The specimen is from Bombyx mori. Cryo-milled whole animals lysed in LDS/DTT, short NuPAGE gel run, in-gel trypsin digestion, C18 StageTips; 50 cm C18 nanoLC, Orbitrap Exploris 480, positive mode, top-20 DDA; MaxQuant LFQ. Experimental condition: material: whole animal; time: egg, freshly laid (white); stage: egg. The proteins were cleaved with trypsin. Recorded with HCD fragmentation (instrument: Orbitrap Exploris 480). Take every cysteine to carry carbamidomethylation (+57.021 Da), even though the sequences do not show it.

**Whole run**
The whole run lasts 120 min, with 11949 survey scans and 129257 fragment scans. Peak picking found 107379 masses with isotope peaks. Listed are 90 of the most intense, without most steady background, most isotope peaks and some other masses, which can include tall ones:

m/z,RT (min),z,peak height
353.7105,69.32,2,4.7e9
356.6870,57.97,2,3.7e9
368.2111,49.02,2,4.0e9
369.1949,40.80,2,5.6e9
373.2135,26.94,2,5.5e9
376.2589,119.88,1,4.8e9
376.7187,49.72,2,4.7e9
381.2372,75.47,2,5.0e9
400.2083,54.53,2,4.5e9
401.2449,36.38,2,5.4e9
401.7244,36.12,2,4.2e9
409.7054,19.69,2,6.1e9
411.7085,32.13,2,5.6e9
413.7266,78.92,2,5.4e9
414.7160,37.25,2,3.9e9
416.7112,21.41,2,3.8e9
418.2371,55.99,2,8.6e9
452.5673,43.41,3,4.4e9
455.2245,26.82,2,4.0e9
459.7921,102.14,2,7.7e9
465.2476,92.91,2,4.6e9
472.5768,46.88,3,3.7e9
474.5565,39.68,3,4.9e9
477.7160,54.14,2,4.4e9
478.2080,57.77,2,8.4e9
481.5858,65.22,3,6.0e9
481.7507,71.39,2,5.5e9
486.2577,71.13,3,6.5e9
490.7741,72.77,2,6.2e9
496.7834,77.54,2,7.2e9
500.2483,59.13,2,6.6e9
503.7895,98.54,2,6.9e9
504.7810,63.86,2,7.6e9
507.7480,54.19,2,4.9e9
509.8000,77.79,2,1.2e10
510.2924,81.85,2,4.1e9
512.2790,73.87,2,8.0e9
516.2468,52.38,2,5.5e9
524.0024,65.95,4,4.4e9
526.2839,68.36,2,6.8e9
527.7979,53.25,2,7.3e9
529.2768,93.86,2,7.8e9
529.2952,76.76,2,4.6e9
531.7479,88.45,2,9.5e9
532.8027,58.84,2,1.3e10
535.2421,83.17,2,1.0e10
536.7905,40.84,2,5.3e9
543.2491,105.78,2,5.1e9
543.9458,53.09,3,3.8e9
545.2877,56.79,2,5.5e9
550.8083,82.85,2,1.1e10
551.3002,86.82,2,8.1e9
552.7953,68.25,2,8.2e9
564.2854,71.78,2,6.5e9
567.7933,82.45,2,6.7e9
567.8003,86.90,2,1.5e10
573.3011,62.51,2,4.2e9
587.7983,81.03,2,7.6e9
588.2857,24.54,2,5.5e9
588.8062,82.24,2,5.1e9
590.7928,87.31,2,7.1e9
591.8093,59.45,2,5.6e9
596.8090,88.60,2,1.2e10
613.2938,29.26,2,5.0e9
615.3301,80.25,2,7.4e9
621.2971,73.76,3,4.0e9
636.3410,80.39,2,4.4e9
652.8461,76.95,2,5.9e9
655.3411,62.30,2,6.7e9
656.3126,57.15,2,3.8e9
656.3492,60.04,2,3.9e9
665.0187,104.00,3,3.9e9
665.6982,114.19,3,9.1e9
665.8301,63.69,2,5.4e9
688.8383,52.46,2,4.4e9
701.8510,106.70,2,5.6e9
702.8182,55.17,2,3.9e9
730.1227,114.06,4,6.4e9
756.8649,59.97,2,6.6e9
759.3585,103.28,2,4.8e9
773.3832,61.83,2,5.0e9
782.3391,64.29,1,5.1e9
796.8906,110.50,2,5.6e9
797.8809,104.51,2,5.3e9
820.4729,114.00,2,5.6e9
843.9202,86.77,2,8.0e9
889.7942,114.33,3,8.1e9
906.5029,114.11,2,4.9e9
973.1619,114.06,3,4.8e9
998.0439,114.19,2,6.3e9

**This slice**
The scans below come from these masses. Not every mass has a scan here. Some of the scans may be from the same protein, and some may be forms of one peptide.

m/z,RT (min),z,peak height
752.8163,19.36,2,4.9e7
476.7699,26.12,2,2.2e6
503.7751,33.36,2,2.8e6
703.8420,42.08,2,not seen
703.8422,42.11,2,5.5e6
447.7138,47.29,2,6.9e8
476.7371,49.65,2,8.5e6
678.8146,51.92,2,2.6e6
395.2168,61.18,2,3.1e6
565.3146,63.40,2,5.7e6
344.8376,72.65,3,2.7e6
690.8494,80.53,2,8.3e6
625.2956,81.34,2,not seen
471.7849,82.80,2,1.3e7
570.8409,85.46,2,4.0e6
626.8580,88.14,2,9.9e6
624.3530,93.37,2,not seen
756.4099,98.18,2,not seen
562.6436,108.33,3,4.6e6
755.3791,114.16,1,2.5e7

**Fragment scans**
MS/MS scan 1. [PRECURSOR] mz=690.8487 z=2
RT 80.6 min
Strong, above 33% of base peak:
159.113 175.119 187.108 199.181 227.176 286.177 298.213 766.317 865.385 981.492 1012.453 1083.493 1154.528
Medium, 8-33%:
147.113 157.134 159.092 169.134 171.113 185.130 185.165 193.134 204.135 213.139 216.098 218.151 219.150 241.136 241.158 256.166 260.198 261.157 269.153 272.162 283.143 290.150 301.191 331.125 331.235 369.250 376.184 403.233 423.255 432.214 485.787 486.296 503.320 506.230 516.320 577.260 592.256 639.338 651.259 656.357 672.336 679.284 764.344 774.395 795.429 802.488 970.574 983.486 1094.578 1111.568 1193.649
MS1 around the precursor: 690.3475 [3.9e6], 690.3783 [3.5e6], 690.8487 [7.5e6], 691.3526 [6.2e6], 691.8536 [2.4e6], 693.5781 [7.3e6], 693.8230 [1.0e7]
Marked peaks: 175.119 y(1) +R | 592.256 y(5) | 679.284 y(6) +S | 766.317 y(7) +S | 865.385 y(8) +V | 1012.453 y(9) +F | 1083.493 y(10) +A | 1154.528 y(11) +A | 227.176 b(2) +LL | 298.213 b(3) +A | 369.250 b(4) +A | 516.320 b(5) +F | 199.181 a(2) | 157.134 int(LA-CO) | 159.113 int(VS-CO) | 185.130 int(LA) | 187.108 int(VS) | 256.166 int(LAA) | 290.150 int(AAF) | 403.233 int(LAAF)
Assignment: LLAAFVSSCAADR - confident

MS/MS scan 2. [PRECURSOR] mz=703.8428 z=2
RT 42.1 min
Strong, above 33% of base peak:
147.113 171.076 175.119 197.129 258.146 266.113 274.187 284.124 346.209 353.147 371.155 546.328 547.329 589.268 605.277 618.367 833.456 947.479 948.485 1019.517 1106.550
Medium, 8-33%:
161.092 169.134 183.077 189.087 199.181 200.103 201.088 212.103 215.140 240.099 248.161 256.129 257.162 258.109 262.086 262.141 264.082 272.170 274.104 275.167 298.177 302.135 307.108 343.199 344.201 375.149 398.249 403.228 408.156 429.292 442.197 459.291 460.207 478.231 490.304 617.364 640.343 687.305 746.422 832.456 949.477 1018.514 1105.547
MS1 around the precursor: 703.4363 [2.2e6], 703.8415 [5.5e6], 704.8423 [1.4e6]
Marked peaks: 147.113 y(1) +K | 275.167 y(2) +Q | 346.209 y(3) +A | 459.291 y(4) +I | 546.328 y(5) +S | 617.364 y(6) +A | 832.456 y(8) +SQ | 947.479 y(9) +D | 1018.514 y(10) +A | 1105.547 y(11) +S | 201.088 b(2) +(ac)-AS | 302.135 b(3) +T | 460.207 b(5) +SA | 257.162 y(2)-H2O | 258.146 y(2)-NH3 | 183.077 b(2)-H2O | 284.124 b(3)-H2O | 371.155 b(4)-H2O | 442.197 b(5)-H2O | 274.104 int(SAD) | 343.199 int(ASIA) | 375.149 int(TSAD)
Assignment: (ac)-ASTSADSQASIAQK - confident

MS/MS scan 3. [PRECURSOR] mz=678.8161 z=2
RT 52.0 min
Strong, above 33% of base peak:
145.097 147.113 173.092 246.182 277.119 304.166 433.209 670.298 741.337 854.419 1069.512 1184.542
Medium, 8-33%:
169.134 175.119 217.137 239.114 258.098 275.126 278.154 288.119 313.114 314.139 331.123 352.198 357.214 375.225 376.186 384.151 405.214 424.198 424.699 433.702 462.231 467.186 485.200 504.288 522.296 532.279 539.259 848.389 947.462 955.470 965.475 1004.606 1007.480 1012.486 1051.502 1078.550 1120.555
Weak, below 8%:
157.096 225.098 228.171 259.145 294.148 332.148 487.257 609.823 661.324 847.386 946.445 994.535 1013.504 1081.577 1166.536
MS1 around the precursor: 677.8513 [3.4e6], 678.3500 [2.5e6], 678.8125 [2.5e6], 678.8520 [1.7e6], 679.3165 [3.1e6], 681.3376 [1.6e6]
Marked peaks: 175.119 y(1) +R | 539.259 y(4) +SNY | 670.298 y(5) +M | 741.337 y(6) +A | 854.419 y(7) +I | 955.470 y(8) +T | 1012.486 y(9) +G | 1069.512 y(10) +G | 1184.542 y(11) +D | 173.092 b(2) +TA | 288.119 b(3) +D | 1051.502 y(10)-H2O | 1166.536 y(11)-H2O | 384.151 b(5)-H2O | 485.200 b(6)-H2O | 145.097 a(2) | 331.123 int(DGGT)
Assignment: TADGGTIAMSNYR - confident

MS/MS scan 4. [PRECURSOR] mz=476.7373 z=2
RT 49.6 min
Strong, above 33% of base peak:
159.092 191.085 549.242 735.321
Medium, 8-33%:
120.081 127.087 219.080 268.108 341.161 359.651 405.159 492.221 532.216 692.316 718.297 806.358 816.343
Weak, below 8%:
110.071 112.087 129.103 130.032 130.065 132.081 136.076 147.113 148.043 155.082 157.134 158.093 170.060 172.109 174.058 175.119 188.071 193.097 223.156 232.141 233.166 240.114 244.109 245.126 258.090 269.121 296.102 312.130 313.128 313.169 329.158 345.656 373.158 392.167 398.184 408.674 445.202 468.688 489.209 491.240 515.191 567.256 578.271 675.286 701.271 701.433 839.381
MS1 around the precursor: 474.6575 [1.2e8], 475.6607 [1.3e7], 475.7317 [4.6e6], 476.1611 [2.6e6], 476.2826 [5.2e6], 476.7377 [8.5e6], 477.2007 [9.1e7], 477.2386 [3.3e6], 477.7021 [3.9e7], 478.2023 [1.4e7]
Marked peaks: 175.119 y(1) +R | 232.141 y(2) +G | 392.167 y(3) +C | 491.240 y(4) +V | 578.271 y(5) +S | 692.316 y(6) +N | 839.381 y(7) +F | 158.093 y(1)-NH3 | 675.286 y(6)-NH3 | 445.202 b(4)-NH3 | 233.166 a(2) | 112.087 imm. R-NH3 | 120.081 imm. F
Assignment: LFNSVCGR - probable

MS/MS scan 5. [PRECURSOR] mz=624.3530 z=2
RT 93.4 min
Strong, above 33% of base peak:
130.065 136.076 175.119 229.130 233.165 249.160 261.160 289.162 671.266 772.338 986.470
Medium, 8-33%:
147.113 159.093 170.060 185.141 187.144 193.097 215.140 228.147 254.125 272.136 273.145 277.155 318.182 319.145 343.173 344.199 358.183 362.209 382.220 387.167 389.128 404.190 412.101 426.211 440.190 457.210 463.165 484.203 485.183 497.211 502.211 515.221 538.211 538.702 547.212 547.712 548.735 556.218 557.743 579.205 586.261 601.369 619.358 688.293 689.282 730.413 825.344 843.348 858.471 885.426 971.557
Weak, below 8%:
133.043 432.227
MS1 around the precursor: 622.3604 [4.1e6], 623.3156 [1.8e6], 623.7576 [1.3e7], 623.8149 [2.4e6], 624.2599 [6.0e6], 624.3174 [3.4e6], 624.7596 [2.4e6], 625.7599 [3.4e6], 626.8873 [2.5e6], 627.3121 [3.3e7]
Marked peaks: 175.119 y(1) +R | 601.369 y(5) | 730.413 y(6) +E | 858.471 y(7) +Q | 971.557 y(8) +L | 277.155 b(2) +LY | 249.160 a(2) | 136.076 imm. Y
Assignment: LYLQEALLER - confident

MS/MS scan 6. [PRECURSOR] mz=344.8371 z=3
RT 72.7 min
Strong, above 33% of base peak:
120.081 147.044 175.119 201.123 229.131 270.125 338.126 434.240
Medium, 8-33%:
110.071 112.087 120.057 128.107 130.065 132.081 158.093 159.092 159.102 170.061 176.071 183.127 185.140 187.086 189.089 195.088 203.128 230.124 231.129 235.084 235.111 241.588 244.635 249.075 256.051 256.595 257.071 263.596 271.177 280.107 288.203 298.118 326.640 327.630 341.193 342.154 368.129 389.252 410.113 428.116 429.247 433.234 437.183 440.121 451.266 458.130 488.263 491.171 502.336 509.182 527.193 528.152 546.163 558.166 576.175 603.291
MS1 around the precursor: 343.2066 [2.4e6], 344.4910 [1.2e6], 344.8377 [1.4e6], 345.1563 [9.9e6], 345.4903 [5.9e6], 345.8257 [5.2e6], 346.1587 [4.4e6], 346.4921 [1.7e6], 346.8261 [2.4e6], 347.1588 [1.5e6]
Marked peaks: 341.193 y(3) +GHK | 488.263 y(4) +F | 244.635 y(4)²⁺ | 603.291 y(5) +D | 298.118 b(2)-H2O | 110.071 imm. H | 120.081 imm. F | 159.092 imm. W
Assignment: EWLDFGHK at M+1 - unlikely

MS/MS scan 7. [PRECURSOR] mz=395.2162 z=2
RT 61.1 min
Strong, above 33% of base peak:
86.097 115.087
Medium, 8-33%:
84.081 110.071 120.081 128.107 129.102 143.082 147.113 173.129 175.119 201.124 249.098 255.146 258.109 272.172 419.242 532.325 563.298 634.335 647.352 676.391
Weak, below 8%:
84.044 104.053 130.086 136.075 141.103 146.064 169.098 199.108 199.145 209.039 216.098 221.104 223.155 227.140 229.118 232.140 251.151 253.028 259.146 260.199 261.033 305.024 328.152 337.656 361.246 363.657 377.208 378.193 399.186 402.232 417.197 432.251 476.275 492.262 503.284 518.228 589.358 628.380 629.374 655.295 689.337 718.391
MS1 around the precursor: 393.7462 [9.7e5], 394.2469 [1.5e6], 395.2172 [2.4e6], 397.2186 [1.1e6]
Marked peaks: 175.119 y(1) +R | 272.172 y(2) +P | 419.242 y(3) +F | 532.325 y(4) +L | 647.352 y(5) +D | 718.391 y(6) +A | 143.082 b(2) +AA | 258.109 b(3) +D | 255.146 y(2)-NH3 | 115.087 a(2) | 201.124 int(DL-CO) | 229.118 int(DL) | 86.097 imm. L/I | 120.081 imm. F
Assignment: AADLFPR - probable

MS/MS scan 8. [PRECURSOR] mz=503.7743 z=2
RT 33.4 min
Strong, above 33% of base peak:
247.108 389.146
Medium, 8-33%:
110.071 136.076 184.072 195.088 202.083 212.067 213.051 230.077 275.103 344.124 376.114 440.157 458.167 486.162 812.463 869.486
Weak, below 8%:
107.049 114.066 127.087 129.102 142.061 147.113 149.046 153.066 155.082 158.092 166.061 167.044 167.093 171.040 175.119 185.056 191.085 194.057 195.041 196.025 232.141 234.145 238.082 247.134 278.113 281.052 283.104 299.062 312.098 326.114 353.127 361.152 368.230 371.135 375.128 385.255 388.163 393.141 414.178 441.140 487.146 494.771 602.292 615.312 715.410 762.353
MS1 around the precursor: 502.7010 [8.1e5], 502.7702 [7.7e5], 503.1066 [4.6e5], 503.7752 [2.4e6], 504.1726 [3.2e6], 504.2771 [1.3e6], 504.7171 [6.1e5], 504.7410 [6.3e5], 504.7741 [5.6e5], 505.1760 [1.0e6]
Marked peaks: 175.119 y(1) +R | 385.255 y(3) +PL | 715.410 y(7) | 812.463 y(8) +P | 869.486 y(9) +G | 195.088 b(2) +HG | 158.092 y(1)-NH3 | 368.230 y(3)-NH3 | 167.093 a(2) | 494.771 precursor-H2O²⁺ | 110.071 imm. H
Assignment: HGPGSSVPLR - confident

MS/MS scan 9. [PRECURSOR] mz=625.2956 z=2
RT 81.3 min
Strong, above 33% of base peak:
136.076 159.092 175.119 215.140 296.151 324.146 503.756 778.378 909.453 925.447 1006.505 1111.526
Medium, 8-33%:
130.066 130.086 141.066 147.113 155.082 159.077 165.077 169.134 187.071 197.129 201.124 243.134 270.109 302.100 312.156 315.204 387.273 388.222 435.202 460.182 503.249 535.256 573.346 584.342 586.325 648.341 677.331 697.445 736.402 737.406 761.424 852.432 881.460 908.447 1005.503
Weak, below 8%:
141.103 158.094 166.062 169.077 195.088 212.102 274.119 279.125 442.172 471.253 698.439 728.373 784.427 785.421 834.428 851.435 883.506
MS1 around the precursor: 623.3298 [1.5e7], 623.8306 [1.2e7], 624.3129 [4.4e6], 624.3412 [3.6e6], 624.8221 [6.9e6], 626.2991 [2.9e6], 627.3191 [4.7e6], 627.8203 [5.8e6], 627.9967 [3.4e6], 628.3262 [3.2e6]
Marked peaks: 175.119 y(1) +R | 435.202 y(3) +ME | 677.331 y(5) +IE | 778.378 y(6) +T | 925.447 y(7) +F | 1111.526 y(8) +W | 324.146 b(2) +HW | 158.094 y(1)-NH3 | 296.151 a(2) | 159.092 imm. W
Assignment: HWFTIEMER at M+1 - confident

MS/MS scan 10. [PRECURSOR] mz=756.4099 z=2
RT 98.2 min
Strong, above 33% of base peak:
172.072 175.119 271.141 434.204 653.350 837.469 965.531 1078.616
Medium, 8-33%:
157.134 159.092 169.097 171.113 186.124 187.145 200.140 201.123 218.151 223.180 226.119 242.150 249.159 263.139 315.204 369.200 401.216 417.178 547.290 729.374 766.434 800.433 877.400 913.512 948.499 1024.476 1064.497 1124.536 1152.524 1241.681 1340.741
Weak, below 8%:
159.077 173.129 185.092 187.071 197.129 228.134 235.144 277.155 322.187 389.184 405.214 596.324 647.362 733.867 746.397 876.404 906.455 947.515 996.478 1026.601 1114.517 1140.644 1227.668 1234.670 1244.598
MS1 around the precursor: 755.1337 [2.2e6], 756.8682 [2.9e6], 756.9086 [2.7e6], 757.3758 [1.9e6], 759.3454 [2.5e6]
Marked peaks: 175.119 y(1) +R | 369.200 y(3) +GH | 596.324 y(5) +NL | 653.350 y(6) +G | 766.434 y(7) +I | 837.469 y(8) +A | 965.531 y(9) +Q | 1078.616 y(10) +I | 1241.681 y(11) +Y | 271.141 b(3) +AQA | 434.204 b(4) +Y | 547.290 b(5) +I | 948.499 y(9)-NH3 | 417.178 b(4)-NH3 | 171.113 int(IG) | 172.072 int(GN) | 200.140 int(NL-CO) | 228.134 int(NL) | 242.150 int(IQ) | 249.159 int(YI-CO) | 277.155 int(YI) | 405.214 int(YIQ)
Assignment: AQAYIQAIGNLGHR - likely

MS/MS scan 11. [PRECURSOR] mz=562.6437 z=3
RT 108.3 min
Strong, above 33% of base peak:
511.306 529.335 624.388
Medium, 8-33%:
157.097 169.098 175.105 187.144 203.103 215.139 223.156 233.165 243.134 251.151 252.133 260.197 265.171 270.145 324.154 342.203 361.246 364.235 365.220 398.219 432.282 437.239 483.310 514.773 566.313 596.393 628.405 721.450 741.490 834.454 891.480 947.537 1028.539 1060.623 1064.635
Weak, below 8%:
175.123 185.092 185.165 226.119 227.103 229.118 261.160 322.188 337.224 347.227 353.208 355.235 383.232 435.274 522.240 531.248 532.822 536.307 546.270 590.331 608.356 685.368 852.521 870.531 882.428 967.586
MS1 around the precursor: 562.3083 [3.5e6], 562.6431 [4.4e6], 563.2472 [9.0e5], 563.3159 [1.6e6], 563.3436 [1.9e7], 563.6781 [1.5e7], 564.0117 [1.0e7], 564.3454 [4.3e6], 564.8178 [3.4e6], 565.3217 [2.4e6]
Marked peaks: 260.197 y(2) +IK | 590.331 y(5) +AQM | 834.454 y(7) +LM | 891.480 y(8) +G | 1028.539 y(9) +H | 514.773 y(9)²⁺ | 685.368 y(12)²⁺ +EVI | 203.103 b(2) +TT | 185.092 b(2)-H2O | 175.105 a(2)
Assignment: TTIEVIHGLMAQMIK at M+1 - probable

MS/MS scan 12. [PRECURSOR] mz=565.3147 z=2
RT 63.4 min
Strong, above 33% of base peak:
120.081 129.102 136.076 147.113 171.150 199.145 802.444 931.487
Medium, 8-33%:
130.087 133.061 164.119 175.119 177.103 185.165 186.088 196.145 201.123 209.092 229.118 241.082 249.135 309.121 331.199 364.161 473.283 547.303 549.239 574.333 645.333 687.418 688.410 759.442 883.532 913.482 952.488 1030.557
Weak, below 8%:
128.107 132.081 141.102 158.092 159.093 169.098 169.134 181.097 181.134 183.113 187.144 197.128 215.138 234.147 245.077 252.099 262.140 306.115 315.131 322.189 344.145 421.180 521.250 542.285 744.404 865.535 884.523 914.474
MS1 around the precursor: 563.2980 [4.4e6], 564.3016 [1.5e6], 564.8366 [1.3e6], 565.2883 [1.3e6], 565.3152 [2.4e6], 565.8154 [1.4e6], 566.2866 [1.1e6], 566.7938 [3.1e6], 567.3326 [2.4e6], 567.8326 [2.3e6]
Marked peaks: 175.119 y(1) +R | 473.283 y(4) +GQL | 574.333 y(5) +T | 687.418 y(6) +L | 802.444 y(7) +D | 931.487 y(8) +E | 1030.557 y(9) +V | 199.145 b(2) +VV | 158.092 y(1)-NH3 | 913.482 y(8)-H2O | 181.134 b(2)-H2O | 171.150 a(2) | 344.145 int(VED)
Assignment: VVEDLTGQLR - confident

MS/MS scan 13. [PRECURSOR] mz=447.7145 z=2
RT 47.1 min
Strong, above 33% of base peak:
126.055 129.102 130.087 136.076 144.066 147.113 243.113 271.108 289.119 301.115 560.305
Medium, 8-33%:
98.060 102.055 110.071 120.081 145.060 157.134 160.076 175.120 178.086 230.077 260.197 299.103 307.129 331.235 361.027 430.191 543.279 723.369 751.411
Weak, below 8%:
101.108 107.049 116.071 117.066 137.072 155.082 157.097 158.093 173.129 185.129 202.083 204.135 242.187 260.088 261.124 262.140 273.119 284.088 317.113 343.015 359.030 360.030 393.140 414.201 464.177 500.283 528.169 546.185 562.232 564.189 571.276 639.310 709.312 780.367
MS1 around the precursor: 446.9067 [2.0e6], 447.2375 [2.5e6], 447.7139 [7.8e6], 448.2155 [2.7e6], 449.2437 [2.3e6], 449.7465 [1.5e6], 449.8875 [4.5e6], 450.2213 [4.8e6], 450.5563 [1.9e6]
Marked peaks: none made
Assignment: no reliable match

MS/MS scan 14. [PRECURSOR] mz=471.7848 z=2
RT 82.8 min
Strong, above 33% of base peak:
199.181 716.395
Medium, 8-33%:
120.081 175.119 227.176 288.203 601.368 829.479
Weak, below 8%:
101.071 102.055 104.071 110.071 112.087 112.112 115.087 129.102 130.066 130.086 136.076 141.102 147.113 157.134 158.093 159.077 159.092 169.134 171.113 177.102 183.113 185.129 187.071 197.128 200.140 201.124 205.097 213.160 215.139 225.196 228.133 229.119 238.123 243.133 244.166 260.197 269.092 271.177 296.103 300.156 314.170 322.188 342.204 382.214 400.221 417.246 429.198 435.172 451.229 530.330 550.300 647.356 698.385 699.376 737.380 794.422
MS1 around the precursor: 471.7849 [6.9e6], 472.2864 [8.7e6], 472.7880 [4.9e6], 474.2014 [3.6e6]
Marked peaks: 175.119 y(1) +R | 288.203 y(2) +I | 417.246 y(3) +E | 530.330 y(4) +L | 601.368 y(5) +A | 716.395 y(6) +D | 829.479 y(7) +I | 227.176 b(2) +LI | 342.204 b(3) +D | 158.093 y(1)-NH3 | 271.177 y(2)-NH3 | 400.221 y(3)-NH3 | 698.385 y(6)-H2O | 199.181 a(2) | 157.134 int(AL-CO) | 159.077 int(DA-CO) | 185.129 int(AL) | 187.071 int(DA) | 201.124 int(ID-CO) | 215.139 int(LE-CO) | 229.119 int(ID) | 243.133 int(LE) | 300.156 int(IDA) | 314.170 int(ALE) | 429.198 int(DALE) | 102.055 imm. E | 112.087 imm. R-NH3
Assignment: LIDALEIR - confident

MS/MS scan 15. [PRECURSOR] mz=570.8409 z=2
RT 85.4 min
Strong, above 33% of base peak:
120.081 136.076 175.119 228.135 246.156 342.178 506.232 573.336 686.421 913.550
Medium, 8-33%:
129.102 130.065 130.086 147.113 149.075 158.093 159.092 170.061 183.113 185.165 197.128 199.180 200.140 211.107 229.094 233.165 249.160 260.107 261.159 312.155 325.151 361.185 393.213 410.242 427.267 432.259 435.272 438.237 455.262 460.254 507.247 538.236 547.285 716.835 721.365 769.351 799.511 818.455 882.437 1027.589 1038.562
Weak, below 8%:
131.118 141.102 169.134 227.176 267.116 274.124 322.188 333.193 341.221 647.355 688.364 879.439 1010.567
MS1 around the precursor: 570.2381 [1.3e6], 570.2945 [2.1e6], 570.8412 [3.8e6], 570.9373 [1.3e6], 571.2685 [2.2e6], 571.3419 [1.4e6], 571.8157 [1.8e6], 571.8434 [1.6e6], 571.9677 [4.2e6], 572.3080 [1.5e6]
Marked peaks: 175.119 y(1) +R | 246.156 y(2) +A | 361.185 y(3) +D | 460.254 y(4) +V | 573.336 y(5) +I | 686.421 y(6) +L | 799.511 y(7) +L | 913.550 y(8) +N | 1027.589 y(9) +N | 228.135 b(2) +LN | 342.178 b(3) +N | 455.262 b(4) +L | 158.093 y(1)-NH3 | 1010.567 y(9)-NH3 | 211.107 b(2)-NH3 | 325.151 b(3)-NH3 | 438.237 b(4)-NH3 | 200.140 a(2) | 427.267 a(4) | 199.180 int(LL-CO) | 227.176 int(LL) | 229.094 int(NN) | 341.221 int(NLL)
Assignment: LNNLLIVDAR - confident

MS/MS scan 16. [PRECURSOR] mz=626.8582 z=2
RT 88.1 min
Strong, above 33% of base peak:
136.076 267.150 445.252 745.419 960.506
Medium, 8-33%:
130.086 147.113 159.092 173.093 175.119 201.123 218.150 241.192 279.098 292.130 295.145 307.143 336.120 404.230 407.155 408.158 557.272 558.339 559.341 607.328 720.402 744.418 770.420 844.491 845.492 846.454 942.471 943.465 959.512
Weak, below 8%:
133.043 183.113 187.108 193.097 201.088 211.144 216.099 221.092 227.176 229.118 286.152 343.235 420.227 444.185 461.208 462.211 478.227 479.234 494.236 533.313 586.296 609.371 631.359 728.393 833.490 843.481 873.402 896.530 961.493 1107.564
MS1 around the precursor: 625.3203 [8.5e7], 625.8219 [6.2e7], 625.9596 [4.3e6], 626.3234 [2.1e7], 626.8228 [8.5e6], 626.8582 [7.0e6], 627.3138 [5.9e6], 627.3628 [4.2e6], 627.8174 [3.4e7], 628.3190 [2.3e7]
Marked peaks: 147.113 y(1) +K | 307.143 y(2) +C | 420.227 y(3) +L | 533.313 y(4) +I | 896.530 y(7) +HLI | 229.118 b(2) +DI | 494.236 b(4) +QH | 607.328 b(5) +L | 720.402 b(6) +I | 833.490 b(7) +I | 130.086 y(1)-NH3 | 201.123 a(2) | 133.043 imm. C(cam)
Assignment: DIQHLIILCK - probable

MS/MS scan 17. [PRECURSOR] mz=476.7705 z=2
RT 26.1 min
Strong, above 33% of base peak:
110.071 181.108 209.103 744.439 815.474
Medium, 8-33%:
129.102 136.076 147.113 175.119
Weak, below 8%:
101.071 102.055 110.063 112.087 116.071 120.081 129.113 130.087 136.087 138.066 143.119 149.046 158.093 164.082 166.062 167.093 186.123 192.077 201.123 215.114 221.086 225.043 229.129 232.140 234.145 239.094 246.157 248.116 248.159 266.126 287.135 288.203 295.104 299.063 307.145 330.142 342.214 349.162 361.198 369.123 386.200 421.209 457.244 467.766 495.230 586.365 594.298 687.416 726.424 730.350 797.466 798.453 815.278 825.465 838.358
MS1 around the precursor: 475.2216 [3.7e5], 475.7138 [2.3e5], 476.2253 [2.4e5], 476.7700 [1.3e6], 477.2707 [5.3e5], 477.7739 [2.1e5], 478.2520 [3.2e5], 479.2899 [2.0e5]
Marked peaks: 175.119 y(1) +R | 246.157 y(2) +A | 586.365 y(6) | 687.416 y(7) +T | 744.439 y(8) +G | 815.474 y(9) +A | 209.103 b(2) +HA | 266.126 b(3) +G | 495.230 b(6) +TGA | 248.116 b(6)²⁺ | 594.298 b(7) +V | 158.093 y(1)-NH3 | 229.129 y(2)-NH3 | 342.214 y(3)-NH3 | 726.424 y(8)-H2O | 797.466 y(9)-H2O | 798.453 y(9)-NH3 | 349.162 b(4)-H2O | 181.108 a(2) | 467.766 precursor-H2O²⁺ | 287.135 int(AGTG) | 110.071 imm. H | 112.087 imm. R-NH3 | 129.113 imm. R
Assignment: HAGTGAVIAR - confident

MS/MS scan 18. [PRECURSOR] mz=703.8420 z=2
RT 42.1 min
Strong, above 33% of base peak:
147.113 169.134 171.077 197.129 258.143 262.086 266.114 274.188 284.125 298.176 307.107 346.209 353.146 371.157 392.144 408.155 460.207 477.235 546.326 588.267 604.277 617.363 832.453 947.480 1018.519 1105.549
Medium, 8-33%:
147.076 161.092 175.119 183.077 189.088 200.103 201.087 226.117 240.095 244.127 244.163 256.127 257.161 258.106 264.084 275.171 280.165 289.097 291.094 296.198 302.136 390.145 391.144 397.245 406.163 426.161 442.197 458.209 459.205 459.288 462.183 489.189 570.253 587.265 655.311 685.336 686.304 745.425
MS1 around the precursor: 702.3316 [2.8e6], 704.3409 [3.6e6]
The same precursor as scan 2 and at about the same time. The peaks in common include that scan's y(3), y(4), y(5), y(6), y(8), y(9), y(10) and y(11).
Marked peaks: 147.113 y(1) +K | 275.171 y(2) +Q | 346.209 y(3) +A | 459.288 y(4) +I | 546.326 y(5) +S | 617.363 y(6) +A | 745.425 y(7) +Q | 832.453 y(8) +S | 947.480 y(9) +D | 1018.519 y(10) +A | 1105.549 y(11) +S | 201.087 b(2) +(ac)-AS | 302.136 b(3) +T | 460.207 b(5) +SA | 257.161 y(2)-H2O | 258.143 y(2)-NH3 | 183.077 b(2)-H2O | 284.125 b(3)-H2O | 371.157 b(4)-H2O | 442.197 b(5)-H2O
Assignment: (ac)-ASTSADSQASIAQK - confident

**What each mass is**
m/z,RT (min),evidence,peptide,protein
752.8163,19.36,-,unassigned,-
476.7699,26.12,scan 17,HAGTGAVIAR,"phosphatidylinositol-3,5-bisphosphate 3-phosphatase (A0A8R2R575)"
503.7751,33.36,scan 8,HGPGSSVPLR,"phosphatidylinositol-3,5-bisphosphate 3-phosphatase (A0A8R2R575)"
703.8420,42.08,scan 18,(ac)-ASTSADSQASIAQK,COP9 signalosome complex subunit 5 (B9VTR3)
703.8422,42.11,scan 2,(ac)-ASTSADSQASIAQK,COP9 signalosome complex subunit 5 (B9VTR3)
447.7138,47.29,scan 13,unassigned,-
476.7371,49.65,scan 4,LFNSVCGR,COP9 signalosome complex subunit 5 (B9VTR3)
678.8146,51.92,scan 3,TADGGTIAMSNYR,"phosphatidylinositol-3,5-bisphosphate 3-phosphatase (A0A8R2R575)"
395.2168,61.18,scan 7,AADLFPR,"phosphatidylinositol-3,5-bisphosphate 3-phosphatase (A0A8R2R575)"
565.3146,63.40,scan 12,VVEDLTGQLR,"phosphatidylinositol-3,5-bisphosphate 3-phosphatase (A0A8R2R575)"
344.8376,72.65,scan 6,EWLDFGHK at M+1 (only a guess),"phosphatidylinositol-3,5-bisphosphate 3-phosphatase (A0A8R2R575), if the peptide is right"
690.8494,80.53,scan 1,LLAAFVSSCAADR,"phosphatidylinositol-3,5-bisphosphate 3-phosphatase (A0A8R2R575)"
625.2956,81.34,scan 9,HWFTIEMER at M+1,"phosphatidylinositol-3,5-bisphosphate 3-phosphatase (A0A8R2R575)"
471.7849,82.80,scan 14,LIDALEIR,"phosphatidylinositol-3,5-bisphosphate 3-phosphatase (A0A8R2R575)"
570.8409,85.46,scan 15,LNNLLIVDAR,"phosphatidylinositol-3,5-bisphosphate 3-phosphatase (A0A8R2R575)"
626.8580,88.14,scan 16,DIQHLIILCK,"phosphatidylinositol-3,5-bisphosphate 3-phosphatase (A0A8R2R575)"
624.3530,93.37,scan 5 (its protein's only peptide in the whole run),LYLQEALLER,MOB kinase activator-like 2 (A0A8R2M0E2) (rests on one peptide)
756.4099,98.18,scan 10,AQAYIQAIGNLGHR (uncertain),-
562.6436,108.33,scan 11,TTIEVIHGLMAQMIK at M+1,COP9 signalosome complex subunit 5 (B9VTR3)
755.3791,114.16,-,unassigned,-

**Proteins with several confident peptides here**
- Scans 1, 3, 7, 8, 9, 12, 14, 15, 16 and 17: 10 peptides of phosphatidylinositol-3,5-bisphosphate 3-phosphatase (A0A8R2R575). These scans cover residues 74-80, 108-120, 129-156, 223-231, 289-298, 317-329, 334-343 and 918-927 of its 1041 residues. Scan 6 may belong here too.
- Scans 2, 4, 11 and 18: 3 peptides of COP9 signalosome complex subunit 5 (JM, B9VTR3). These scans cover residues 2-15, 315-329 and 332-339 of its 348 residues.